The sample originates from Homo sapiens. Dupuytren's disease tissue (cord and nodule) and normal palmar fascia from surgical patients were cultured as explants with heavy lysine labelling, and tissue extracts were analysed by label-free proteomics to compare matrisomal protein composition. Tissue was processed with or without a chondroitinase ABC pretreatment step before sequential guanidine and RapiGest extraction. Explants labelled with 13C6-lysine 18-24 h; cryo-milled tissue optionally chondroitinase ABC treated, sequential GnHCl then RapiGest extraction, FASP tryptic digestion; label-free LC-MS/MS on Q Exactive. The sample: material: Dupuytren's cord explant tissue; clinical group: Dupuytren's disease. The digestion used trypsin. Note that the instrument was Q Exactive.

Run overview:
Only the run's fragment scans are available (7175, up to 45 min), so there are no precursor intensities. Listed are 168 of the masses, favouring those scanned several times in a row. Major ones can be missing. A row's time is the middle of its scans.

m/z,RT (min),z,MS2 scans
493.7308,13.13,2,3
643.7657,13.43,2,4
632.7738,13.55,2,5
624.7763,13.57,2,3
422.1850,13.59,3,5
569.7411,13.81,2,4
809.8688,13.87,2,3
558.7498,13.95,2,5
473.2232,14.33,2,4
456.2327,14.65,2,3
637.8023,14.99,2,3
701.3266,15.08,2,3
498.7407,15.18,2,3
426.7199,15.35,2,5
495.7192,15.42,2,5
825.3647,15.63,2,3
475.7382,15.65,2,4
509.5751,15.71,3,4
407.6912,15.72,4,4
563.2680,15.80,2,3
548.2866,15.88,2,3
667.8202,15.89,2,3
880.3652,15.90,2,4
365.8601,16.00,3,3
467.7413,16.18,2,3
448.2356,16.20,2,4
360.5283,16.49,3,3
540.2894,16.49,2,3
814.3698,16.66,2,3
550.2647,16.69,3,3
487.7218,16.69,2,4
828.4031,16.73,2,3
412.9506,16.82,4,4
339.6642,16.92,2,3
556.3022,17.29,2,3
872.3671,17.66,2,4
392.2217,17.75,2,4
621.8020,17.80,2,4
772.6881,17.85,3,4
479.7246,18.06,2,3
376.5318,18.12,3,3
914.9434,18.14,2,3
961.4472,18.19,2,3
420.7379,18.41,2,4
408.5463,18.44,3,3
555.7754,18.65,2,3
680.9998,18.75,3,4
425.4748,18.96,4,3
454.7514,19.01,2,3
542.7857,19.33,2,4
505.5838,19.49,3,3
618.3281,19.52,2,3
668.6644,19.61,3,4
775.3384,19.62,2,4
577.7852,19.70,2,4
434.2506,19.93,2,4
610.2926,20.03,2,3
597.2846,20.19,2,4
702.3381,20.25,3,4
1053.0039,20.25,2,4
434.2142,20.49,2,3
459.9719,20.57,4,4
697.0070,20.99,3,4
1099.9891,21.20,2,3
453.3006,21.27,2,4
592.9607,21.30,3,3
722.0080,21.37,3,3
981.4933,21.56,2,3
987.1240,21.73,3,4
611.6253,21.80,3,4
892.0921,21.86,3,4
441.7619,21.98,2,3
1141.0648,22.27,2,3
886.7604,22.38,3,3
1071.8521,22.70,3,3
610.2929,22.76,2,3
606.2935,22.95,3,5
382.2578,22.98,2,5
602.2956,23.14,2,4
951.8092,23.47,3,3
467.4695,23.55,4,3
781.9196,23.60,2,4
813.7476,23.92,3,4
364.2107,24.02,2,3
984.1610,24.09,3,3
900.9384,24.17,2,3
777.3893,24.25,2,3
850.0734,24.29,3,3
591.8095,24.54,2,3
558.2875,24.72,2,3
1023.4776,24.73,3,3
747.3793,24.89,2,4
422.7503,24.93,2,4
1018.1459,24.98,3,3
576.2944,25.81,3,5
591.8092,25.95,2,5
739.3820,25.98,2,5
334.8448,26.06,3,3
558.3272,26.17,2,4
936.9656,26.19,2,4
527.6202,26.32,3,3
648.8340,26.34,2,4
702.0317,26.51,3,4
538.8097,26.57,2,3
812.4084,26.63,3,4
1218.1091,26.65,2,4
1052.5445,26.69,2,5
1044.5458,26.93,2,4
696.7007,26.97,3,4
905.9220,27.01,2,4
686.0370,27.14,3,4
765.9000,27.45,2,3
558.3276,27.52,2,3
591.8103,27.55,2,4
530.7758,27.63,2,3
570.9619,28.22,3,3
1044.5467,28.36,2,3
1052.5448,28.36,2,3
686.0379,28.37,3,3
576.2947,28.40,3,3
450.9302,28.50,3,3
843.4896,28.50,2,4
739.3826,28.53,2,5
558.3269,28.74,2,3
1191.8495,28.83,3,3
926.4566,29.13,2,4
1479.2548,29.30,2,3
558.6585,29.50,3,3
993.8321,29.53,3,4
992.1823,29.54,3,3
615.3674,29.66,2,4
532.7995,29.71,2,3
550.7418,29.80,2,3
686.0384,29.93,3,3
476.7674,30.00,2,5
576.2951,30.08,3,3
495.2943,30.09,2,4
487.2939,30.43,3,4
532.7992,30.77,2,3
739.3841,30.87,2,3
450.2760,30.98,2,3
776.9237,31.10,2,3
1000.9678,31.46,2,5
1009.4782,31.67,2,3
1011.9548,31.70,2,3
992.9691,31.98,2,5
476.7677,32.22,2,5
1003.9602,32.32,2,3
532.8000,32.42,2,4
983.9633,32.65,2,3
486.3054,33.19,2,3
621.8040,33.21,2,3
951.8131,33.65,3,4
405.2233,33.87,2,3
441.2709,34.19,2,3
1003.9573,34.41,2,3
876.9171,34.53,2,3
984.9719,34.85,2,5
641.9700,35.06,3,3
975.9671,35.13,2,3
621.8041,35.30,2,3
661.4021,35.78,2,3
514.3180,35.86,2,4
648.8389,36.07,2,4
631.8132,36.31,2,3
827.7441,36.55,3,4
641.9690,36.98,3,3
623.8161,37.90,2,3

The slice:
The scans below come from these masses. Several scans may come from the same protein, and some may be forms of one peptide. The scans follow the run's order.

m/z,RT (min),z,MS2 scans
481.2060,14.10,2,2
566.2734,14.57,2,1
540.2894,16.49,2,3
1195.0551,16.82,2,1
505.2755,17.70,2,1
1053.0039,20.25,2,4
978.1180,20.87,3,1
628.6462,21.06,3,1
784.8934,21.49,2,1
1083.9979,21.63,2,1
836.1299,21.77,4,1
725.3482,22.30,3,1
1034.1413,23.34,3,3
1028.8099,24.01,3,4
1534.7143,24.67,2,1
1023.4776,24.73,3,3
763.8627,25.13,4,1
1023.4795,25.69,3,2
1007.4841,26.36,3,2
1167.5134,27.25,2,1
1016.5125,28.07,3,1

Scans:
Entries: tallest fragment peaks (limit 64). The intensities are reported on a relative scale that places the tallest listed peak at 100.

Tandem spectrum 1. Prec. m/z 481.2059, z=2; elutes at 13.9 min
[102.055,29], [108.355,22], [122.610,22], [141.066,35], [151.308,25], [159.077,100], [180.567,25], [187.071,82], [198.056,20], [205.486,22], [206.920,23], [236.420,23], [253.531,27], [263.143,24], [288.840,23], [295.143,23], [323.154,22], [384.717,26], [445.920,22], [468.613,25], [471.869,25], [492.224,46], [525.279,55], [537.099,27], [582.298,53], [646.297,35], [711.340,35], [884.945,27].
What it could be:
#1 GEEGPPGM[+31.9898]R (probable)
From: Collagen alpha-1(XVI) chain (COL16A1, Q07092)
Peak annotations: 492.224 = y4, 295.143 = y5²⁺ +P, 646.297 = y6 +G, 187.071 = b2 +GE, 159.077 = a2, 102.055 = immonium E

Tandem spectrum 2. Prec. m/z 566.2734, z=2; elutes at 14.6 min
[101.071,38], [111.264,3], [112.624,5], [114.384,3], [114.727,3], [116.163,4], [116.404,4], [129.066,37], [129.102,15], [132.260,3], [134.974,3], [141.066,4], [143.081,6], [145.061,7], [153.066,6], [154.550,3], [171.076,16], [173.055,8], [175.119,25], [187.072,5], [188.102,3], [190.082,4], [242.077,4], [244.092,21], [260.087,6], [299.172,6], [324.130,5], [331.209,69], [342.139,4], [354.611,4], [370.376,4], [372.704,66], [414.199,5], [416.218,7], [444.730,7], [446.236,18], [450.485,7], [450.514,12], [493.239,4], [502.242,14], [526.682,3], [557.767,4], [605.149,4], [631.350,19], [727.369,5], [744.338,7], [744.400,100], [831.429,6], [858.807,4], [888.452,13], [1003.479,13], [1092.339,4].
What it could be:
#1 GADGSP[+15.9949]GKDGVR (probable)
From: Collagen alpha-1(I) chain (COL1A1, P02452)
Peak annotations: 175.119 = y1 +R, 331.209 = y3 +GV, 446.236 = y4 +D, 631.350 = y6 +GK, 744.400 = y7 +P[+15.9949], 372.704 = y7²⁺, 831.429 = y8 +S, 416.218 = y8²⁺, 888.452 = y9 +G, 444.730 = y9²⁺, 1003.479 = y10 +D, 502.242 = y10²⁺, 129.066 = b2 +GA, 244.092 = b3 +D, 727.369 = y7-NH3, 493.239 = y10-H2O²⁺, 101.071 = a2, 143.081 = int(P[+15.9949]G-CO), 145.061 = int(GS), 171.076 = int(P[+15.9949]G), 173.055 = int(DG), 187.072 = int(AD), 242.077 = int(DGS-H2O), 260.087 = int(DGS), 299.172 = int(P[+15.9949]GK), 414.199 = int(P[+15.9949]GKD)

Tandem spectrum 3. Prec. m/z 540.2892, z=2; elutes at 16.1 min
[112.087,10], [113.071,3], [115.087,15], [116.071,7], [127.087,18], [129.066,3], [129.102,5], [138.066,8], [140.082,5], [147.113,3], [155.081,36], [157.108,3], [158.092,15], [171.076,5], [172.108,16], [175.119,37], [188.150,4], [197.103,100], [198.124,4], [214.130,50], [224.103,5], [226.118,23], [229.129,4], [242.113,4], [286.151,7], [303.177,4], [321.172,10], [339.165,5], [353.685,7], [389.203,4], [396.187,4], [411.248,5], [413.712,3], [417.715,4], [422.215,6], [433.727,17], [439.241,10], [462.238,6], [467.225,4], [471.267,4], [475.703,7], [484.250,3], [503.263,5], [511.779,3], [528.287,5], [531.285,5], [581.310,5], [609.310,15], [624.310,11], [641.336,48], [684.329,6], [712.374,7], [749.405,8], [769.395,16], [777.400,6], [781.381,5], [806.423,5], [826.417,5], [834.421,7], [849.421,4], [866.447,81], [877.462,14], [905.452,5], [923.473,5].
What it could be:
#1 GRPGAP[+15.9949]GPAGAR (probable)
From: Collagen alpha-1(I) chain (COL1A1, P02452)
Peak annotations: 175.119 = y1 +R, 303.177 = y3 +GA, 471.267 = y5 +PA, 528.287 = y6 +G, 641.336 = y7 +P[+15.9949], 321.172 = y7²⁺, 712.374 = y8 +A, 769.395 = y9 +G, 866.447 = y10 +P, 433.727 = y10²⁺, 511.779 = y11²⁺ +R, 214.130 = b2 +GR, 439.241 = b5 +PGA, 609.310 = b7 +P[+15.9949]G, 353.685 = b8²⁺ +P, 777.400 = b9 +A, 389.203 = b9²⁺, 834.421 = b10 +G, 417.715 = b10²⁺, 905.452 = b11 +A, 157.108 = y1-H2O, 158.092 = y1-NH3, 229.129 = y2-NH3, 286.151 = y3-NH3, 624.310 = y7-NH3, 849.421 = y10-NH3, 503.263 = y11-NH3²⁺, 197.103 = b2-NH3, 422.215 = b5-NH3, 411.248 = a5, 749.405 = a9, 806.423 = a10, 877.462 = a11, 531.285 = parent-H2O²⁺, 127.087 = int(PG-CO), 129.066 = int(GA), 155.081 = int(PG), 171.076 = int(P[+15.9949]G), 226.118 = int(PGA), 242.113 = int(GAP[+15.9949]), 339.165 = int(PGAP[+15.9949]), 396.187 = int(PGAP[+15.9949]G), 467.225 = int(P[+15.9949]GPAGA), 112.087 = immonium R-NH3

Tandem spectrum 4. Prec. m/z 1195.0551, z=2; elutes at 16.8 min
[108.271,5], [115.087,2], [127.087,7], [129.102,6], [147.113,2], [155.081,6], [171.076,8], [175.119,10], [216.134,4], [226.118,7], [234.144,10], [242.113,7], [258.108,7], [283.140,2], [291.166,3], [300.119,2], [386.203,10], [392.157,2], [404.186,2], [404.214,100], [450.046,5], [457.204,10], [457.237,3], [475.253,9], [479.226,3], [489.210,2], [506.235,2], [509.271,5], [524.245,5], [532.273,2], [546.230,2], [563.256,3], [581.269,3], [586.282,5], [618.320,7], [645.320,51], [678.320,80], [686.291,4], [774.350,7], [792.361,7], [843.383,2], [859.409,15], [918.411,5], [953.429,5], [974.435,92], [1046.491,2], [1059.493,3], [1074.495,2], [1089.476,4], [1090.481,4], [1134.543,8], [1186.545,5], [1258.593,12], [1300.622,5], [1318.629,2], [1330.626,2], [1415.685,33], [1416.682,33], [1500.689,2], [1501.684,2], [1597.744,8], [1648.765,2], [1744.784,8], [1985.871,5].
What it could be:
#1 GPSGPQGPGGPP[+15.9949]GP[+15.9949]KGNSGEP[+15.9949]GAP[+15.9949]GSK (favoured)
From: Collagen alpha-1(I) chain (COL1A1, P02452), if the peptide is right
Peak annotations: 147.113 = y1 +K, 234.144 = y2 +S, 291.166 = y3 +G, 404.214 = y4 +P[+15.9949], 475.253 = y5 +A, 532.273 = y6 +G, 645.320 = y7 +P[+15.9949], 918.411 = y10 +SGE, 1089.476 = y12 +GN, 1330.626 = y14 +P[+15.9949]K, 1500.689 = y16 +P[+15.9949]G, 1597.744 = y17 +P, 1074.495 = y24²⁺, 155.081 = b2 +GP, 242.113 = b3 +S, 524.245 = b6 +GPQ, 581.269 = b7 +G, 678.320 = b8 +P, 792.361 = b10 +GG, 1059.493 = b13 +PP[+15.9949]G, 1300.622 = b15 +P[+15.9949]K, 1744.784 = b20, 129.102 = y1-H2O, 216.134 = y2-H2O, 386.203 = y4-H2O, 457.237 = y5-H2O, 506.235 = b6-H2O, 563.256 = b7-H2O, 127.087 = a2, 1186.545 = parent-NH3²⁺, 171.076 = int(P[+15.9949]G), 226.118 = int(PQ), 258.108 = int(P[+15.9949]GS), 283.140 = int(GPQ), 300.119 = int(GEP[+15.9949]), 479.226 = int(PGGPP[+15.9949]G), 509.271 = int(PP[+15.9949]GP[+15.9949]K), 1090.481 = y12 13C, 1501.684 = y16 13C

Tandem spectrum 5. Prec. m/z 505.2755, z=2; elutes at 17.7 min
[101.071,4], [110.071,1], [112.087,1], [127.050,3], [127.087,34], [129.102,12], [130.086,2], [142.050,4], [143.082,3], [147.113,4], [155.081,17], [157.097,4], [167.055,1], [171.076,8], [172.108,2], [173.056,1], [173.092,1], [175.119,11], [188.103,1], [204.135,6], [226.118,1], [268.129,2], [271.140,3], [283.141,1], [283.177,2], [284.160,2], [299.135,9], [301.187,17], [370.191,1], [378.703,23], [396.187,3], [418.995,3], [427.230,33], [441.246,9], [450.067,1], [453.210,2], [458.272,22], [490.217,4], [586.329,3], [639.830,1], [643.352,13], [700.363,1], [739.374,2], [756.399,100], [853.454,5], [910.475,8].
What it could be:
#1 VGPP[+15.9949]GQP[+15.9949]GLR (favoured)
From: Collagen alpha-2(VIII) chain (COL8A2, P25067), if the peptide is right
Peak annotations: 175.119 = y1 +R, 458.272 = y4 +P[+15.9949]GL, 586.329 = y5 +Q, 643.352 = y6 +G, 756.399 = y7 +P[+15.9949], 378.703 = y7²⁺, 853.454 = y8 +P, 427.230 = y8²⁺, 910.475 = y9 +G, 157.097 = b2 +VG, 441.246 = y4-NH3, 739.374 = y7-NH3, 370.191 = y7-NH3²⁺, 129.102 = a2, 127.087 = int(GP-CO), 143.082 = int(P[+15.9949]G-CO), 155.081 = int(GP), 171.076 = int(P[+15.9949]G), 268.129 = int(GPP[+15.9949]), 284.160 = int(P[+15.9949]GL), 299.135 = int(P[+15.9949]GQ), 396.187 = int(PP[+15.9949]GQ), 101.071 = immonium Q, 112.087 = immonium R-NH3

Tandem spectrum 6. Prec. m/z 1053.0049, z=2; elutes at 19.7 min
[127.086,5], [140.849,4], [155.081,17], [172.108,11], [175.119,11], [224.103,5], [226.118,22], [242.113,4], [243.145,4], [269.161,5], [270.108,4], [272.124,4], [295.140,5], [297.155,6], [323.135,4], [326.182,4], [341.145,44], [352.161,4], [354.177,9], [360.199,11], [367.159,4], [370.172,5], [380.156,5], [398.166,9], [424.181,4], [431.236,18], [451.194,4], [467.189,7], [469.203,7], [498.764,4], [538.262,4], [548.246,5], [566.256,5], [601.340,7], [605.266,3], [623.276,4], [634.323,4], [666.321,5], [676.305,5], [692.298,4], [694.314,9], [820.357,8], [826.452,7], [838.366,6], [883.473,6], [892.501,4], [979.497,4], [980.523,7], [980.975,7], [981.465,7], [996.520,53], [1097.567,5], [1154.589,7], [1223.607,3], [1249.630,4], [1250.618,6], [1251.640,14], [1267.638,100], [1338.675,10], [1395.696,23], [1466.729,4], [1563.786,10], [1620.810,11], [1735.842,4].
What it could be:
#1 GSPGADGPAGAP[+15.9949]GTP[+15.9949]GPQGIAGQR (favoured)
From: Collagen alpha-1(I) chain (COL1A1, P02452), if the peptide is right
Peak annotations: 175.119 = y1 +R, 360.199 = y3 +GQ, 431.236 = y4 +A, 601.340 = y6 +GI, 826.452 = y8 +PQ, 883.473 = y9 +G, 996.520 = y10 +P[+15.9949], 1097.567 = y11 +T, 1154.589 = y12 +G, 1267.638 = y13 +P[+15.9949], 634.323 = y13²⁺, 1338.675 = y14 +A, 1395.696 = y15 +G, 1466.729 = y16 +A, 1563.786 = y17 +P, 1620.810 = y18 +G, 1735.842 = y19 +D, 980.975 = y22²⁺ +PGA, 242.113 = b3 +GSP, 370.172 = b5 +GA, 838.366 = b11, 979.497 = y10-NH3, 1249.630 = y13-H2O, 1250.618 = y13-NH3, 224.103 = b3-H2O, 352.161 = b5-H2O, 467.189 = b6-H2O, 692.298 = b9-H2O, 820.357 = b11-H2O, 127.086 = int(PG-CO), 155.081 = int(PG), 226.118 = int(PQ), 270.108 = int(DGP), 272.124 = int(P[+15.9949]GT), 297.155 = int(PAGA), 341.145 = int(PGAD), 398.166 = int(PGADG)

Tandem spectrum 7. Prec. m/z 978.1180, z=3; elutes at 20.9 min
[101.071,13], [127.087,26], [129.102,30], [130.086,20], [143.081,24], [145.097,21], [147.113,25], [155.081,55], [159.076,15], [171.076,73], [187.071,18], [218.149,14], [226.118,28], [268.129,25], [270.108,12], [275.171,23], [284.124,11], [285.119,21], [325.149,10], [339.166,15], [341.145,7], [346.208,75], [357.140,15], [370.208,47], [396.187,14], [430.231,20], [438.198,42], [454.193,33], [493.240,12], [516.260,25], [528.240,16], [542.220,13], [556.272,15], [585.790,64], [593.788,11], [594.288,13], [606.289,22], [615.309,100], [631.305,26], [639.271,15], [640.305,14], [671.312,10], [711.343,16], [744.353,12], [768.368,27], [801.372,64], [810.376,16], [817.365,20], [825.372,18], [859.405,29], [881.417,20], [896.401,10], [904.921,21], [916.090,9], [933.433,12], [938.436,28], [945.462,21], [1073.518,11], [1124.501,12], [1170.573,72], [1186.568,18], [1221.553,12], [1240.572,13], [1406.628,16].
What it could be:
#1 GEP[+15.9949]GPP[+15.9949]GPAGFAGPP[+15.9949]GADGQPGAKGEP[+15.9949]GDAGAK (outside chance)
#2 GEPGP[+15.9949]P[+15.9949]GPAGFAGPP[+15.9949]GADGQPGAKGEP[+15.9949]GDAGAK (outside chance)
#3 GEP[+15.9949]GPP[+15.9949]GPAGFAGPP[+15.9949]GADGQP[+15.9949]GAKGEPGDAGAK (outside chance)
#4 GEPGP[+15.9949]P[+15.9949]GPAGFAGPP[+15.9949]GADGQP[+15.9949]GAKGEPGDAGAK (outside chance)
From: Collagen alpha-1(I) chain (COL1A1, P02452), if the peptide is right
Peak annotations for the leading candidate: 147.113 = y1 +K, 218.149 = y2 +A, 275.171 = y3 +G, 346.208 = y4 +A, 631.305 = y7 +P[+15.9949]GD, 817.365 = y9 +GE, 945.462 = y10 +K, 1073.518 = y12 +GA, 1170.573 = y13 +P, 585.790 = y13²⁺, 904.921 = y20²⁺, 933.433 = y21²⁺ +G, 916.090 = y31³⁺, 187.071 = b2 +GE, 357.140 = b4 +P[+15.9949]G, 454.193 = b5 +P, 1124.501 = b13, 1221.553 = b14 +P, 129.102 = y1-H2O, 130.086 = y1-NH3, 896.401 = y20-NH3²⁺, 159.076 = a2, 226.118 = int(GPA), 268.129 = int(P[+15.9949]GP), 325.149 = int(GPP[+15.9949]G), 339.166 = int(P[+15.9949]GPA), 396.187 = int(P[+15.9949]GPAG), 438.198 = int(P[+15.9949]GPP[+15.9949]G), 493.240 = int(PP[+15.9949]GPAG), 542.220 = int(P[+15.9949]GADGQ), 101.071 = immonium Q

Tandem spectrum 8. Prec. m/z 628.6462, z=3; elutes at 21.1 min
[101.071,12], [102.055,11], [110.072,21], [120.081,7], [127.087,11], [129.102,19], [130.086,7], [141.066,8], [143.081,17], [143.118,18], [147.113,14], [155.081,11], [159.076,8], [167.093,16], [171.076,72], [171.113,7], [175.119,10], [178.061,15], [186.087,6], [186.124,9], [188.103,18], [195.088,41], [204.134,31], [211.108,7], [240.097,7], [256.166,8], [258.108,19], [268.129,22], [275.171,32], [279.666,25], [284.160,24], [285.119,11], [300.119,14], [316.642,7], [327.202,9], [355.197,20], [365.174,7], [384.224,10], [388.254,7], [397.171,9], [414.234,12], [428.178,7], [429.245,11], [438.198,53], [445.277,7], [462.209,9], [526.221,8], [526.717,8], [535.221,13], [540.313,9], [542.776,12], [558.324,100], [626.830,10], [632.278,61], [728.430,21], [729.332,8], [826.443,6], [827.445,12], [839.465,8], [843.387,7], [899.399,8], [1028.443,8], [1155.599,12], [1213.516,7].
What it could be:
#1 GHP[+15.9949]GPP[+15.9949]GPP[+15.9949]GEQGLP[+15.9949]GLAGK (favoured)
From: Collagen alpha-1(V) chain (COL5A1, P20908), if the peptide is right
Peak annotations: 147.113 = y1 +K, 204.134 = y2 +G, 275.171 = y3 +A, 388.254 = y4 +L, 445.277 = y5 +G, 558.324 = y6 +P[+15.9949], 279.666 = y6²⁺, 728.430 = y8 +GL, 1155.599 = y12, 626.830 = y13²⁺ +P, 195.088 = b2 +GH, 462.209 = b5 +P[+15.9949]GP, 632.278 = b7 +P[+15.9949]G, 316.642 = b7²⁺, 729.332 = b8 +P, 899.399 = b10 +P[+15.9949]G, 1028.443 = b11 +E, 1213.516 = b13 +QG, 129.102 = y1-H2O, 130.086 = y1-NH3, 186.124 = y2-H2O, 839.465 = y9-NH3, 167.093 = a2, 127.087 = int(GP-CO), 143.081 = int(P[+15.9949]G-CO), 143.118 = int(GL-CO), 155.081 = int(GP), 171.076 = int(P[+15.9949]G), 171.113 = int(GL), 186.087 = int(QG), 211.108 = int(PP[+15.9949]), 240.097 = int(EQ-H2O), 258.108 = int(EQ), 268.129 = int(P[+15.9949]GP), 284.160 = int(GLP[+15.9949]), 300.119 = int(P[+15.9949]GE), 355.197 = int(P[+15.9949]GLA), 397.171 = int(PP[+15.9949]GE), 428.178 = int(P[+15.9949]GEQ), 438.198 = int(P[+15.9949]GPP[+15.9949]G), 101.071 = immonium Q, 102.055 = immonium E, 110.072 = immonium H

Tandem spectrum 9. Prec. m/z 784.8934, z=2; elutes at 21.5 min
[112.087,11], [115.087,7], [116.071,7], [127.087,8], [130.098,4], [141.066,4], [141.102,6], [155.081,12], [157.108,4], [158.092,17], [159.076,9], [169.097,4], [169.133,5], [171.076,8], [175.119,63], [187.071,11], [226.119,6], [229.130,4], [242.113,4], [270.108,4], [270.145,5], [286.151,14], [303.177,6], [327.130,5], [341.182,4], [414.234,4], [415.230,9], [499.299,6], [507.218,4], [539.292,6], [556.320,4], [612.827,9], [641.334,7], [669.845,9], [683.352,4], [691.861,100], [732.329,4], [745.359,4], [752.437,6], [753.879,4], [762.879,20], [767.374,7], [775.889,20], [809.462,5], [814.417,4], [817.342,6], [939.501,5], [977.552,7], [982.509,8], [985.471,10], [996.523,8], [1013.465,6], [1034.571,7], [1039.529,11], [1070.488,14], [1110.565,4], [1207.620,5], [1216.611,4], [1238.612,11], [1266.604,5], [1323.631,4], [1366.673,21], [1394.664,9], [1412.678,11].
What it could be: not identified

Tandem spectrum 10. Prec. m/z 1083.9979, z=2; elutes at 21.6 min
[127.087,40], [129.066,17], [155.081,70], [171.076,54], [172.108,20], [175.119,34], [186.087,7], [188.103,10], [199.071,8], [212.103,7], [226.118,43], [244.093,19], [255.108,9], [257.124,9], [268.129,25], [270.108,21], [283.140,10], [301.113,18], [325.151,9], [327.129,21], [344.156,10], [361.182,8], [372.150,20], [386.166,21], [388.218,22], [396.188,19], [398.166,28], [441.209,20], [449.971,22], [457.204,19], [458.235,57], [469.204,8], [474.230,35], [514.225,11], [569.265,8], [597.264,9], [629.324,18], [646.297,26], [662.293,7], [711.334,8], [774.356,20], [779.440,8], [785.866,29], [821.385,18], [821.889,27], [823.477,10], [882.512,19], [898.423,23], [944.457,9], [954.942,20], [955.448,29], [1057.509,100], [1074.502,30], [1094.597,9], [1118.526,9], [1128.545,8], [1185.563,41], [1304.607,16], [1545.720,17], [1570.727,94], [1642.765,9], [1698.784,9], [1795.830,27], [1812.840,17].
What it could be:
#1 GDAGAPGAP[+15.9949]GSQGAP[+15.9949]GLQGMPGER (favoured)
From: Collagen alpha-1(I) chain (COL1A1, P02452), if the peptide is right
Peak annotations: 175.119 = y1 +R, 361.182 = y3 +GE, 458.235 = y4 +P, 646.297 = y6 +GM, 774.356 = y7 +Q, 944.457 = y9 +GL, 1057.509 = y10 +P[+15.9949], 1128.545 = y11 +A, 1185.563 = y12 +G, 1570.727 = y16, 785.866 = y16²⁺, 821.385 = y17²⁺ +A, 1698.784 = y18 +G, 1795.830 = y19 +P, 898.423 = y19²⁺, 244.093 = b3 +GDA, 301.113 = b4 +G, 372.150 = b5 +A, 469.204 = b6 +P, 597.264 = b8 +GA, 344.156 = y3-NH3, 441.209 = y4-NH3, 569.265 = a8, 127.087 = int(PG-CO), 129.066 = int(AG), 155.081 = int(PG), 171.076 = int(P[+15.9949]G), 186.087 = int(QG), 226.118 = int(GAP), 257.124 = int(QGA), 283.140 = int(GAPG), 386.166 = int(P[+15.9949]GSQ), 396.188 = int(PGAP[+15.9949]G), 514.225 = int(P[+15.9949]GSQGA), 821.889 = y17²⁺ 13C

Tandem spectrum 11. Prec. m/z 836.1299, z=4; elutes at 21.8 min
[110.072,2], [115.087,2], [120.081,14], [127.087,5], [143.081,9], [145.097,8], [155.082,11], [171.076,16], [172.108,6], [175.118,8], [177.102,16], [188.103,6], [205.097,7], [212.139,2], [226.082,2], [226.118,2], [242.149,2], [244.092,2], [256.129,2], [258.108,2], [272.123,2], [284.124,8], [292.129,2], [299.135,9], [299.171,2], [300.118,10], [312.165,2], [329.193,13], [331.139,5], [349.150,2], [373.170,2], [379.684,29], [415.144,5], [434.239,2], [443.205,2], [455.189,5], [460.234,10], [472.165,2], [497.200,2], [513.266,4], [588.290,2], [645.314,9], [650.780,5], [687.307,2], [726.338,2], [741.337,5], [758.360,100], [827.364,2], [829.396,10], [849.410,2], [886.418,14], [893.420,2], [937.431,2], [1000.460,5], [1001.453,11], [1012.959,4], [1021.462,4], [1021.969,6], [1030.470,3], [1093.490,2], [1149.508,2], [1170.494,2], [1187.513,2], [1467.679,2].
What it could be:
#1 GFSGLDGAKGDAGP[+15.9949]AGPKGEP[+15.9949]GSP[+15.9949]GENGAP[+15.9949]GQMGPR (outside chance)
From: Collagen alpha-1(I) chain (COL1A1, P02452), if the peptide is right
Peak annotations: 175.118 = y1 +R, 329.193 = y3 +GP, 460.234 = y4 +M, 588.290 = y5 +Q, 645.314 = y6 +G, 758.360 = y7 +P[+15.9949], 379.684 = y7²⁺, 829.396 = y8 +A, 886.418 = y9 +G, 1000.460 = y10 +N, 1012.959 = y21²⁺, 205.097 = b2 +GF, 292.129 = b3 +S, 349.150 = b4 +G, 893.420 = b20²⁺, 1021.969 = b23²⁺ +P[+15.9949]GS, 312.165 = y3-NH3, 443.205 = y4-NH3, 741.337 = y7-NH3, 331.139 = b4-H2O, 687.307 = b8-H2O, 177.102 = a2, 127.087 = int(GP-CO), 143.081 = int(GP[+15.9949]-CO), 155.082 = int(GP), 171.076 = int(GP[+15.9949]), 226.082 = int(EN-H2O), 226.118 = int(AGP), 244.092 = int(EN), 258.108 = int(P[+15.9949]GS), 299.135 = int(P[+15.9949]GQ), 300.118 = int(GEP[+15.9949]), 373.170 = int(SGLD), 120.081 = immonium F

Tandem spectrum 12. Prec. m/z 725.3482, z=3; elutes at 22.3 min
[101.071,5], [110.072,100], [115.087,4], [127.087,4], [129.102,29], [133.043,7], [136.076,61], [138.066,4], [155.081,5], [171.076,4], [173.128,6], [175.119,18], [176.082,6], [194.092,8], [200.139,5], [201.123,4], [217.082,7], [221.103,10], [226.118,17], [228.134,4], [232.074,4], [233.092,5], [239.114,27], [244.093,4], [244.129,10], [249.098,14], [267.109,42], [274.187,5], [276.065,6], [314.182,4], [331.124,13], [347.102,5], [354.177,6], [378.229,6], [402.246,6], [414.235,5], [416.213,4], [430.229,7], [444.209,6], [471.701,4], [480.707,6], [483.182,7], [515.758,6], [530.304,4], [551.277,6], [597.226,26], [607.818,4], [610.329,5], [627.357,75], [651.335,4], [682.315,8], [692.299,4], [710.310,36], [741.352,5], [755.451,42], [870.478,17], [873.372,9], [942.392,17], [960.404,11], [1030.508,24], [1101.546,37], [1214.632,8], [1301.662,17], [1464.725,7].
What it could be:
#1 HESENLYSIAC[+57.0215]DKPQQVR (secure)
From: Collagen alpha-2(VI) chain (COL6A2, P12110)
Peak annotations: 175.119 = y1 +R, 274.187 = y2 +V, 402.246 = y3 +Q, 530.304 = y4 +Q, 627.357 = y5 +P, 314.182 = y5²⁺, 755.451 = y6 +K, 378.229 = y6²⁺, 870.478 = y7 +D, 1030.508 = y8 +C[+57.0215], 515.758 = y8²⁺, 1101.546 = y9 +A, 551.277 = y9²⁺, 1214.632 = y10 +I, 607.818 = y10²⁺, 1301.662 = y11 +S, 651.335 = y11²⁺, 1464.725 = y12 +Y, 267.109 = b2 +HE, 483.182 = b4 +SE, 597.226 = b5 +N, 710.310 = b6 +L, 873.372 = b7 +Y, 960.404 = b8 +S, 480.707 = b8²⁺, 610.329 = y5-NH3, 249.098 = b2-H2O, 233.092 = b4-H2O²⁺, 692.299 = b6-H2O, 942.392 = b8-H2O, 471.701 = b8-H2O²⁺, 239.114 = a2, 682.315 = a6, 173.128 = int(SI-CO), 200.139 = int(NL-CO), 201.123 = int(SI), 217.082 = int(ES), 226.118 = int(PQ), 228.134 = int(NL), 232.074 = int(AC[+57.0215]), 244.093 = int(EN), 244.129 = int(DK), 276.065 = int(C[+57.0215]D), 331.124 = int(SEN), 347.102 = int(AC[+57.0215]D), 354.177 = int(PQQ), 444.209 = int(SENL), 101.071 = immonium Q, 110.072 = immonium H, 133.043 = immonium C(cam), 136.076 = immonium Y

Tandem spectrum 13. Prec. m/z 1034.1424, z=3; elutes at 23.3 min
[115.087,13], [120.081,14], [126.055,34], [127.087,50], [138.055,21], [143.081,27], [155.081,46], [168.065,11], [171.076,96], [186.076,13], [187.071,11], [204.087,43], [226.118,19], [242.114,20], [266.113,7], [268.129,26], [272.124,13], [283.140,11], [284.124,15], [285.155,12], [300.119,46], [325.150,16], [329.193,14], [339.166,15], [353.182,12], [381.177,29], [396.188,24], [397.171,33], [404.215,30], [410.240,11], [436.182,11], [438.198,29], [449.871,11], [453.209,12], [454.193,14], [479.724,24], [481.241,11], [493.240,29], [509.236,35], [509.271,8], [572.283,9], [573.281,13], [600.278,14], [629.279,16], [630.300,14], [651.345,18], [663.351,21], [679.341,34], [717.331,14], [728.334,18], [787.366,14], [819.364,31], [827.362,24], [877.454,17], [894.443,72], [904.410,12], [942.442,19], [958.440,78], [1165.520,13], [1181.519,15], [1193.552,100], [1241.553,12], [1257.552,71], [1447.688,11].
What it could be:
#1 GLP[+15.9949]GPP[+15.9949]GAPGPQGFQGPP[+15.9949]GEP[+15.9949]GEP[+15.9949]GASGPM[+15.9949]GPR (outside chance)
#2 GLP[+15.9949]GPPGAP[+15.9949]GPQGFQGPP[+15.9949]GEP[+15.9949]GEP[+15.9949]GASGPM[+15.9949]GPR (outside chance)
From: Collagen alpha-1(I) chain (COL1A1, P02452), if the peptide is right
Peak annotations for the leading candidate: 329.193 = y3 +GPR, 573.281 = y5 +PM[+15.9949], 630.300 = y6 +G, 717.331 = y7 +S, 958.440 = y10 +P[+15.9949]GA, 479.724 = y10²⁺, 1257.552 = y13 +P[+15.9949]GE, 629.279 = y13²⁺, 827.362 = y17²⁺, 679.341 = b8, 1447.688 = b16, 894.443 = y10-CH4SO, 1193.552 = y13-CH4SO, 651.345 = a8, 226.118 = int(GAP), 242.114 = int(P[+15.9949]GA), 268.129 = int(P[+15.9949]GP), 283.140 = int(GPQ), 300.119 = int(P[+15.9949]GE), 325.150 = int(GPP[+15.9949]G), 339.166 = int(PP[+15.9949]GA), 381.177 = int(P[+15.9949]GPP[+15.9949]), 396.188 = int(QGPP[+15.9949]), 397.171 = int(PP[+15.9949]GE), 438.198 = int(P[+15.9949]GPP[+15.9949]G), 493.240 = int(PP[+15.9949]GAPG), 509.236 = int(P[+15.9949]GPP[+15.9949]GA), 120.081 = immonium F

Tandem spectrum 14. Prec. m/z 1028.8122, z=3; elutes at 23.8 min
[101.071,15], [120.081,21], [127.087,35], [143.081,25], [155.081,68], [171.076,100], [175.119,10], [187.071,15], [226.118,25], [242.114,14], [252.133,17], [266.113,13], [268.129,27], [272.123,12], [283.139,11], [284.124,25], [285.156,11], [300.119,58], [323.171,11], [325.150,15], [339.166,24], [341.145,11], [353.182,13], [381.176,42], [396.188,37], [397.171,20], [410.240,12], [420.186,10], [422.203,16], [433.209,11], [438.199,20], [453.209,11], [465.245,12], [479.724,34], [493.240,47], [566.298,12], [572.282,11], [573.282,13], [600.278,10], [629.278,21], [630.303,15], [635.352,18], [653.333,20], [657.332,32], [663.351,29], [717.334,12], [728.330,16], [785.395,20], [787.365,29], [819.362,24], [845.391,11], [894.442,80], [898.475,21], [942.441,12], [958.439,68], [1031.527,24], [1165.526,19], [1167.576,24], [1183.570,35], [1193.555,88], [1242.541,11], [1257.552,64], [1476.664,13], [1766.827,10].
What it could be:
#1 GLP[+15.9949]GPPGAP[+15.9949]GPQGFQGPPGEP[+15.9949]GEP[+15.9949]GASGPM[+15.9949]GPR (outside chance)
From: Collagen alpha-1(I) chain (COL1A1, P02452), if the peptide is right
Peak annotations: 175.119 = y1 +R, 573.282 = y5, 630.303 = y6 +G, 717.334 = y7 +S, 845.391 = y9 +GA, 958.439 = y10 +P[+15.9949], 479.724 = y10²⁺, 1257.552 = y13 +P[+15.9949]GE, 629.278 = y13²⁺, 819.362 = y17²⁺, 663.351 = b8, 653.333 = y7-CH4SO, 894.442 = y10-CH4SO, 1193.555 = y13-CH4SO, 1476.664 = y16-CH4SO, 787.365 = y17-CH4SO²⁺, 323.171 = b4-H2O, 635.352 = a8, 226.118 = int(PGA), 242.114 = int(GAP[+15.9949]), 252.133 = int(GPP), 266.113 = int(PGE-H2O), 268.129 = int(P[+15.9949]GP), 283.139 = int(GPQ), 284.124 = int(PGE), 300.119 = int(GEP[+15.9949]), 339.166 = int(PGAP[+15.9949]), 381.176 = int(PPGE), 396.188 = int(P[+15.9949]GPQ), 397.171 = int(PGEP[+15.9949]), 422.203 = int(P[+15.9949]GPPG), 453.209 = int(P[+15.9949]GPQG), 493.240 = int(P[+15.9949]GPPGA), 600.278 = int(P[+15.9949]GPQGF), 101.071 = immonium Q, 120.081 = immonium F

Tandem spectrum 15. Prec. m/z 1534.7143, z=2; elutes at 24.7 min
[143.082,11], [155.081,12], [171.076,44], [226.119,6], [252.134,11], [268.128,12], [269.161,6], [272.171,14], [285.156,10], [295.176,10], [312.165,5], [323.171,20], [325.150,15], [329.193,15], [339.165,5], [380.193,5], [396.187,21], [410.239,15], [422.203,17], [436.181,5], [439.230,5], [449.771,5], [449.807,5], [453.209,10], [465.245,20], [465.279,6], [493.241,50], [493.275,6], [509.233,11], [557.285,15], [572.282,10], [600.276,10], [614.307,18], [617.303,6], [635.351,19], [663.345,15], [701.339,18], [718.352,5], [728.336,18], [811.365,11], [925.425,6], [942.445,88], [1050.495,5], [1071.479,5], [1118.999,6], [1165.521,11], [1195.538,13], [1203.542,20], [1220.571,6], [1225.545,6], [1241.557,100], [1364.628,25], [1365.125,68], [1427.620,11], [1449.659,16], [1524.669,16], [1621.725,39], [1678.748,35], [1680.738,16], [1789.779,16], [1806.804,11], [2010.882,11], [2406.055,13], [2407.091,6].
What it could be:
#1 GLP[+15.9949]GPPGAP[+15.9949]GPQGFQGPPGEP[+15.9949]GEP[+15.9949]GASGPMGPR (favoured)
From: Collagen alpha-1(I) chain (COL1A1, P02452), if the peptide is right
Peak annotations: 272.171 = y2 +PR, 329.193 = y3 +G, 557.285 = y5 +PM, 614.307 = y6 +G, 701.339 = y7 +S, 942.445 = y10 +P[+15.9949]GA, 1071.479 = y11 +E, 1241.557 = y13 +P[+15.9949]G, 1427.620 = y15 +GE, 1524.669 = y16 +P, 1621.725 = y17 +P, 811.365 = y17²⁺, 1678.748 = y18 +G, 1806.804 = y19 +Q, 2010.882 = y21 +GF, 2406.055 = y25, 1203.542 = y25²⁺, 1364.628 = y29²⁺, 1449.659 = y31²⁺ +P[+15.9949]G, 663.345 = b8, 312.165 = y3-NH3, 925.425 = y10-NH3, 1789.779 = y19-NH3, 323.171 = b4-H2O, 635.351 = a8, 143.082 = int(P[+15.9949]G-CO), 155.081 = int(GP), 171.076 = int(P[+15.9949]G), 226.119 = int(PQ), 252.134 = int(GPP), 268.128 = int(P[+15.9949]GP), 339.165 = int(PGAP[+15.9949]), 380.193 = int(QGPP), 396.187 = int(P[+15.9949]GPQ), 422.203 = int(P[+15.9949]GPPG), 453.209 = int(P[+15.9949]GPQG), 493.241 = int(P[+15.9949]GPPGA), 600.276 = int(P[+15.9949]GPQGF), 1365.125 = y29²⁺ 13C

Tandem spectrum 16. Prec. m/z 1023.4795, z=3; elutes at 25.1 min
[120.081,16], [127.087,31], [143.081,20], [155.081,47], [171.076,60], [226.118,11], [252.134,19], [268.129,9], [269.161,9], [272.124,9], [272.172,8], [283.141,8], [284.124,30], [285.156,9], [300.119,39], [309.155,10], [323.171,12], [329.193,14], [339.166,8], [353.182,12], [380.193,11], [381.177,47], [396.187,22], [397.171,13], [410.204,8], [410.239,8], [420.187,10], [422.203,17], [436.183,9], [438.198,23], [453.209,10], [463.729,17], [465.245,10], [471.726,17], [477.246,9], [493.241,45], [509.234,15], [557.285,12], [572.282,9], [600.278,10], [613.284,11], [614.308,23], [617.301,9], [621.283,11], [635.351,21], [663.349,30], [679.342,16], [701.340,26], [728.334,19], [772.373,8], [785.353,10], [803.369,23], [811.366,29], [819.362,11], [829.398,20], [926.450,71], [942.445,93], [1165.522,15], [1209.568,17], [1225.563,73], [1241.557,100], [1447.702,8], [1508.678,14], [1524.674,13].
What it could be:
#1 GLP[+15.9949]GPPGAP[+15.9949]GPQGFQGPPGEP[+15.9949]GEP[+15.9949]GASGPMGPR (outside chance)
#2 GLP[+15.9949]GPPGAP[+15.9949]GPQGFQGPP[+15.9949]GEPGEP[+15.9949]GASGPMGPR (outside chance)
From: Collagen alpha-1(I) chain (COL1A1, P02452), if the peptide is right
Peak annotations for the leading candidate: 272.172 = y2 +PR, 329.193 = y3 +G, 557.285 = y5 +PM, 614.308 = y6 +G, 701.340 = y7 +S, 772.373 = y8 +A, 829.398 = y9 +G, 942.445 = y10 +P[+15.9949], 471.726 = y10²⁺, 1241.557 = y13 +P[+15.9949]GE, 621.283 = y13²⁺, 1524.674 = y16 +PGE, 811.366 = y17²⁺ +P, 663.349 = b8, 1447.702 = b16, 323.171 = b4-H2O, 635.351 = a8, 226.118 = int(PGA), 252.134 = int(GPP), 268.129 = int(P[+15.9949]GP), 283.141 = int(GPQ), 284.124 = int(PGE), 300.119 = int(GEP[+15.9949]), 309.155 = int(GPPG), 339.166 = int(PGAP[+15.9949]), 380.193 = int(QGPP), 381.177 = int(PPGE), 396.187 = int(P[+15.9949]GPQ), 397.171 = int(PGEP[+15.9949]), 422.203 = int(P[+15.9949]GPPG), 453.209 = int(P[+15.9949]GPQG), 493.241 = int(P[+15.9949]GPPGA), 600.278 = int(P[+15.9949]GPQGF), 120.081 = immonium F

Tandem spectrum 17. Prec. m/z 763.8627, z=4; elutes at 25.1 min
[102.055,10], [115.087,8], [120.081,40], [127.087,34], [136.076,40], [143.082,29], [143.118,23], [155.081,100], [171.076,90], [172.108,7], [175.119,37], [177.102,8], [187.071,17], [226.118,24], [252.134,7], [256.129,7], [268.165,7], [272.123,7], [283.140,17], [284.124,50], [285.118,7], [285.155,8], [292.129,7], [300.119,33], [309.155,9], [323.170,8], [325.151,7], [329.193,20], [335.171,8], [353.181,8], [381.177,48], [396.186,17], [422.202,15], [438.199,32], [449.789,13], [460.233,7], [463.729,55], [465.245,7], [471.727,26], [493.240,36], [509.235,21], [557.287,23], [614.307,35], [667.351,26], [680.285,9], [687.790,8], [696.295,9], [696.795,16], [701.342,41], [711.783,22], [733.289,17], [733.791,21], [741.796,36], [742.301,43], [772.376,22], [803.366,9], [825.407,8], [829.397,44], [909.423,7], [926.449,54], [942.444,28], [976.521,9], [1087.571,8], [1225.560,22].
What it could be:
#1 GLPGP[+15.9949]PGAP[+15.9949]GPQGFQGPPGEP[+15.9949]GEPGASGPMGPR (outside chance)
#2 GLPGPPGAP[+15.9949]GPQGFQGP[+15.9949]PGEP[+15.9949]GEPGASGPMGPR (outside chance)
From: Collagen alpha-1(I) chain (COL1A1, P02452), if the peptide is right
Peak annotations for the leading candidate: 175.119 = y1 +R, 329.193 = y3 +GP, 460.233 = y4 +M, 557.287 = y5 +P, 614.307 = y6 +G, 701.342 = y7 +S, 772.376 = y8 +A, 829.397 = y9 +G, 926.449 = y10 +P, 463.729 = y10²⁺, 1225.560 = y13 +P[+15.9949]GE, 803.366 = y17²⁺, 268.165 = b3 +GLP, 909.423 = y10-NH3, 143.118 = a2, 226.118 = int(PGA), 252.134 = int(GPP), 283.140 = int(GPQ), 284.124 = int(PGE), 300.119 = int(GEP[+15.9949]), 309.155 = int(GPPG), 325.151 = int(GP[+15.9949]PG), 381.177 = int(PPGE), 396.186 = int(P[+15.9949]GPQ), 422.202 = int(PGP[+15.9949]PG), 493.240 = int(PGP[+15.9949]PGA), 509.235 = int(P[+15.9949]PGAP[+15.9949]G), 102.055 = immonium E, 120.081 = immonium F

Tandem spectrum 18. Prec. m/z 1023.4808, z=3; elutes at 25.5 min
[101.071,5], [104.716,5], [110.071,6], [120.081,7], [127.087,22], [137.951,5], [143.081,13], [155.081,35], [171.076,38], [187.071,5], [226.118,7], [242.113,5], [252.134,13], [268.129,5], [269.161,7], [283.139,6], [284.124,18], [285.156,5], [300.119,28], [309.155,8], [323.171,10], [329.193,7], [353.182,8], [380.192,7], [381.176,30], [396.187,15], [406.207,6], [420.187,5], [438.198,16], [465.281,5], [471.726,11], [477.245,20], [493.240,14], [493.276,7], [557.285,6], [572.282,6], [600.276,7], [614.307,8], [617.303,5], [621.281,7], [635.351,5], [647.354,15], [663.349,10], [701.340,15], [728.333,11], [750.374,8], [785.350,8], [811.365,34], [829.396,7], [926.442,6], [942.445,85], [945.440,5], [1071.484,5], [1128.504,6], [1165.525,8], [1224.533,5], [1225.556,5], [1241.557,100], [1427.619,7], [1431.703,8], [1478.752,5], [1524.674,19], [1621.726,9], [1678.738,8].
What it could be:
#1 GLP[+15.9949]GPPGAP[+15.9949]GPQGFQGPPGEP[+15.9949]GEP[+15.9949]GASGPMGPR (outside chance)
From: Collagen alpha-1(I) chain (COL1A1, P02452), if the peptide is right
Peak annotations: 329.193 = y3 +GPR, 557.285 = y5 +PM, 614.307 = y6 +G, 701.340 = y7 +S, 829.396 = y9 +GA, 942.445 = y10 +P[+15.9949], 471.726 = y10²⁺, 1071.484 = y11 +E, 1128.504 = y12 +G, 1241.557 = y13 +P[+15.9949], 621.281 = y13²⁺, 1427.619 = y15 +GE, 1524.674 = y16 +P, 1621.726 = y17 +P, 811.365 = y17²⁺, 1678.738 = y18 +G, 663.349 = b8, 1224.533 = y13-NH3, 323.171 = b4-H2O, 635.351 = a8, 127.087 = int(GP-CO), 143.081 = int(P[+15.9949]G-CO), 155.081 = int(GP), 171.076 = int(P[+15.9949]G), 187.071 = int(GE), 226.118 = int(PQ), 242.113 = int(GAP[+15.9949]), 252.134 = int(GPP), 268.129 = int(P[+15.9949]GP), 283.139 = int(GPQ), 284.124 = int(PGE), 300.119 = int(GEP[+15.9949]), 309.155 = int(GPPG), 380.192 = int(QGPP), 381.176 = int(PPGE), 396.187 = int(P[+15.9949]GPQ), 493.240 = int(P[+15.9949]GPPGA), 600.276 = int(P[+15.9949]GPQGF), 101.071 = immonium Q, 120.081 = immonium F

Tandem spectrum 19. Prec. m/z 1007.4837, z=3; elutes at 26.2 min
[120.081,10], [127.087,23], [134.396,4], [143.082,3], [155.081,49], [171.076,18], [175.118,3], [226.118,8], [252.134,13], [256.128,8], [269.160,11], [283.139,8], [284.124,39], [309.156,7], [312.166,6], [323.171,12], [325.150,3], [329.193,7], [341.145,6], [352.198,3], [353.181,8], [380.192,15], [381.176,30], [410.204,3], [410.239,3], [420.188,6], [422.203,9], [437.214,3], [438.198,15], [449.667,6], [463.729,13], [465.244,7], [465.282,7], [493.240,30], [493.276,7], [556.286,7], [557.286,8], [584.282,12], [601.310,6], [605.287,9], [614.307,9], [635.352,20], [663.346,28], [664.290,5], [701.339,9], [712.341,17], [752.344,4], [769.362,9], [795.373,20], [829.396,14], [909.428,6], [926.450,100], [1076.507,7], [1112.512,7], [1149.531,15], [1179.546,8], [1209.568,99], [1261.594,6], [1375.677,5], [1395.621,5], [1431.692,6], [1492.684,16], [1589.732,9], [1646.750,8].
What it could be:
#1 GLP[+15.9949]GPPGAPGPQGFQGPPGEPGEPGASGPMGPR (outside chance)
From: Collagen alpha-1(I) chain (COL1A1, P02452), if the peptide is right
Peak annotations: 175.118 = y1 +R, 329.193 = y3 +GP, 557.286 = y5 +PM, 614.307 = y6 +G, 701.339 = y7 +S, 829.396 = y9 +GA, 926.450 = y10 +P, 463.729 = y10²⁺, 1112.512 = y12 +GE, 1209.568 = y13 +P, 605.287 = y13²⁺, 1395.621 = y15 +GE, 1492.684 = y16 +P, 1589.732 = y17 +P, 795.373 = y17²⁺, 1646.750 = y18 +G, 1179.546 = y25²⁺, 663.346 = b8, 1431.692 = b16, 312.166 = y3-NH3, 909.428 = y10-NH3, 323.171 = b4-H2O, 635.352 = a8, 127.087 = int(GP-CO), 143.082 = int(P[+15.9949]G-CO), 155.081 = int(GP), 171.076 = int(P[+15.9949]G), 226.118 = int(PQ), 252.134 = int(GPP), 283.139 = int(GPQ), 284.124 = int(PGE), 309.156 = int(GPPG), 341.145 = int(GEPG), 380.192 = int(PGPQ), 381.176 = int(PPGE), 422.203 = int(P[+15.9949]GPPG), 437.214 = int(PGPQG), 438.198 = int(PGEPG), 493.240 = int(P[+15.9949]GPPGA), 584.282 = int(PGPQGF), 120.081 = immonium F

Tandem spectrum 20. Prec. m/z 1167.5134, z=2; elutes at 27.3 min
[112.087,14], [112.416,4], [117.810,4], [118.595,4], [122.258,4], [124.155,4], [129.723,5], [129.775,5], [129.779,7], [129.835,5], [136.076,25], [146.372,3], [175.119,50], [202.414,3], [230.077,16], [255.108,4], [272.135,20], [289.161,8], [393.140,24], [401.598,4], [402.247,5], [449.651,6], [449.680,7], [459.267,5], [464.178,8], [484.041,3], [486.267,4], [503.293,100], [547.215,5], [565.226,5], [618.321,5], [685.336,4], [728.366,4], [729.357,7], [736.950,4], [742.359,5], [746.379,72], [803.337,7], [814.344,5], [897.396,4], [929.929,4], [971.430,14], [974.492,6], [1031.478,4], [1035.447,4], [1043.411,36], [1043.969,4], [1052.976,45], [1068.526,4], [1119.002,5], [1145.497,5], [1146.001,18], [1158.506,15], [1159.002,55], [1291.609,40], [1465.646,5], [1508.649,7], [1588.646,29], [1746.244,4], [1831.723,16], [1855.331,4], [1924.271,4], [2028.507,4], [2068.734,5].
What it could be:
#1 NDYATMLPDSTEIDQDTINR and a sodium ion in place of a proton (+21.982 Da), position not fixed by the fragments (probable)
From: Collagen alpha-2(VI) chain (COL6A2, P12110)
Peak annotations: 175.119 = y1 +R, 289.161 = y2 +N, 402.247 = y3 +I, 503.293 = y4 +T, 618.321 = y5 +D, 746.379 = y6 +Q, 974.492 = y8 +ID, 1291.609 = y11 +STE, 1052.976 = y18²⁺, 230.077 = b2 +ND, 393.140 = b3 +Y, 464.178 = b4 +A, 565.226 = b5 +T, 1043.411 = b9, 1588.646 = b14, 1831.723 = b16 +QD, 272.135 = y2-NH3, 486.267 = y4-NH3, 728.366 = y6-H2O, 729.357 = y6-NH3, 1508.649 = y13-NH3, 1043.969 = y18-H2O²⁺, 547.215 = b5-H2O, 1158.506 = parent-H2O²⁺, 1159.002 = parent-NH3²⁺, 112.087 = immonium R-NH3, 136.076 = immonium Y

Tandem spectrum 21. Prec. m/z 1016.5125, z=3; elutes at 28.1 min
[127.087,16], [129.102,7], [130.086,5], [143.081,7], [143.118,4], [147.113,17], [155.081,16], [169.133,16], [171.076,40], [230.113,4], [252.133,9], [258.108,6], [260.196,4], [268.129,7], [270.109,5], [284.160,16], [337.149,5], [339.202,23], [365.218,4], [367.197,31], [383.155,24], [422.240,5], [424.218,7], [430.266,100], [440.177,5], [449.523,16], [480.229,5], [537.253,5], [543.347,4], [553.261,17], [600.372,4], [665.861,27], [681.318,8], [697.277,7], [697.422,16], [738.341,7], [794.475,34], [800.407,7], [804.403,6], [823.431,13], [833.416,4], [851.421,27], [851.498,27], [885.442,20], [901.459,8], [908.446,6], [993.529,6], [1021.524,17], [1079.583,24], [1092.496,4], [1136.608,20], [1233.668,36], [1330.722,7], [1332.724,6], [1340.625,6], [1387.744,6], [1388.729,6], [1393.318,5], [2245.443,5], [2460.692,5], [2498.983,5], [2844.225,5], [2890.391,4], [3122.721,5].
What it could be:
#1 GIP[+15.9949]GPVGEQGLP[+15.9949]GSP[+15.9949]GPDGPPGPMGPPGLP[+15.9949]GLK (favoured)
From: Collagen alpha-1(V) chain (COL5A1, P20908), if the peptide is right
Peak annotations: 147.113 = y1 +K, 260.196 = y2 +L, 430.266 = y4 +P[+15.9949]G, 543.347 = y5 +L, 600.372 = y6 +G, 697.422 = y7 +P, 794.475 = y8 +P, 851.498 = y9 +G, 1079.583 = y11 +PM, 1136.608 = y12 +G, 1233.668 = y13 +P, 1330.722 = y14 +P, 665.861 = y14²⁺, 1387.744 = y15 +G, 800.407 = y17²⁺ +PD, 885.442 = y19²⁺ +P[+15.9949]G, 284.160 = b3 +GIP[+15.9949], 851.421 = b9, 908.446 = b10 +G, 1021.524 = b11 +L, 129.102 = y1-H2O, 130.086 = y1-NH3, 833.416 = b9-H2O, 143.118 = a2, 823.431 = a9, 993.529 = a11, 127.087 = int(GP-CO), 143.081 = int(P[+15.9949]G-CO), 155.081 = int(GP), 171.076 = int(P[+15.9949]G), 230.113 = int(EQ-CO), 252.133 = int(GPP), 258.108 = int(EQ), 268.129 = int(P[+15.9949]GP), 270.109 = int(GPD), 365.218 = int(PPGL), 367.197 = int(P[+15.9949]GPV), 383.155 = int(P[+15.9949]GPD), 424.218 = int(P[+15.9949]GPVG), 440.177 = int(P[+15.9949]GPDG), 480.229 = int(PPGPM), 553.261 = int(P[+15.9949]GPVGE)

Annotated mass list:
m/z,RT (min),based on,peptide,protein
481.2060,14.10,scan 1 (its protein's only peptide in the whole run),GEEGPPGM[+31.9898]R,COL16A1 (rests on one peptide)
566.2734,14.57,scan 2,GADGSP[+15.9949]GKDGVR,COL1A1
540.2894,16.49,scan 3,GRPGAP[+15.9949]GPAGAR,COL1A1
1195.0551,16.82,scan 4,GPSGPQGPGGPP[+15.9949]GP[+15.9949]KGNSGEP[+15.9949]GAP[+15.9949]GSK (uncertain),"COL1A1, if the peptide is right"
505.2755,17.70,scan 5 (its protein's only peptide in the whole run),VGPP[+15.9949]GQP[+15.9949]GLR (uncertain),"COL8A2, if the peptide is right (rests on one peptide)"
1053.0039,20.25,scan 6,GSPGADGPAGAP[+15.9949]GTP[+15.9949]GPQGIAGQR (uncertain),"COL1A1, if the peptide is right"
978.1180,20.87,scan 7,GEP[+15.9949]GPP[+15.9949]GPAGFAGPP[+15.9949]GADGQPGAKGEP[+15.9949]GDAGAK (only a guess),"COL1A1, if the peptide is right"
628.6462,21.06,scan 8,GHP[+15.9949]GPP[+15.9949]GPP[+15.9949]GEQGLP[+15.9949]GLAGK (uncertain),"COL5A1, if the peptide is right"
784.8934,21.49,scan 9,not assigned,-
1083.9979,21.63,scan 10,GDAGAPGAP[+15.9949]GSQGAP[+15.9949]GLQGMPGER (uncertain),"COL1A1, if the peptide is right"
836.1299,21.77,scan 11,GFSGLDGAKGDAGP[+15.9949]AGPKGEP[+15.9949]GSP[+15.9949]GENGAP[+15.9949]GQMGPR (only a guess),"COL1A1, if the peptide is right"
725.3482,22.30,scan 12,HESENLYSIAC[+57.0215]DKPQQVR,COL6A2
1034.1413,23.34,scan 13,GLP[+15.9949]GPP[+15.9949]GAPGPQGFQGPP[+15.9949]GEP[+15.9949]GEP[+15.9949]GASGPM[+15.9949]GPR (only a guess),"COL1A1, if the peptide is right"
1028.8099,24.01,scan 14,GLP[+15.9949]GPPGAP[+15.9949]GPQGFQGPPGEP[+15.9949]GEP[+15.9949]GASGPM[+15.9949]GPR (only a guess),"COL1A1, if the peptide is right"
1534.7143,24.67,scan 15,GLP[+15.9949]GPPGAP[+15.9949]GPQGFQGPPGEP[+15.9949]GEP[+15.9949]GASGPMGPR (uncertain),"COL1A1, if the peptide is right"
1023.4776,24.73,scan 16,GLP[+15.9949]GPPGAP[+15.9949]GPQGFQGPPGEP[+15.9949]GEP[+15.9949]GASGPMGPR (only a guess),"COL1A1, if the peptide is right"
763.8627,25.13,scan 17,GLPGP[+15.9949]PGAP[+15.9949]GPQGFQGPPGEP[+15.9949]GEPGASGPMGPR (only a guess),"COL1A1, if the peptide is right"
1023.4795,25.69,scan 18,GLP[+15.9949]GPPGAP[+15.9949]GPQGFQGPPGEP[+15.9949]GEP[+15.9949]GASGPMGPR (only a guess),"COL1A1, if the peptide is right"
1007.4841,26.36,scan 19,GLP[+15.9949]GPPGAPGPQGFQGPPGEPGEPGASGPMGPR (only a guess),"COL1A1, if the peptide is right"
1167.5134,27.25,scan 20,"NDYATMLPDSTEIDQDTINR plus a sodium ion in place of a proton (+21.982 Da), site not determined",COL6A2
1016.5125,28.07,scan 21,GIP[+15.9949]GPVGEQGLP[+15.9949]GSP[+15.9949]GPDGPPGPMGPPGLP[+15.9949]GLK (uncertain),"COL5A1, if the peptide is right"

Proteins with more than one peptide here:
- Scans 2 and 3: 2 peptides of Collagen alpha-1(I) chain (COL1A1, P02452). These scans cover residues 311-322 and 752-763 of its 1464 residues. Scans 4, 6, 7, 10, 11, 13, 14, 15, 16, 17, 18 and 19 may belong here too.
- Scans 12 and 20: 2 peptides of Collagen alpha-2(VI) chain (COL6A2, P12110). These scans cover residues 214-233 and 767-784 of its 1019 residues.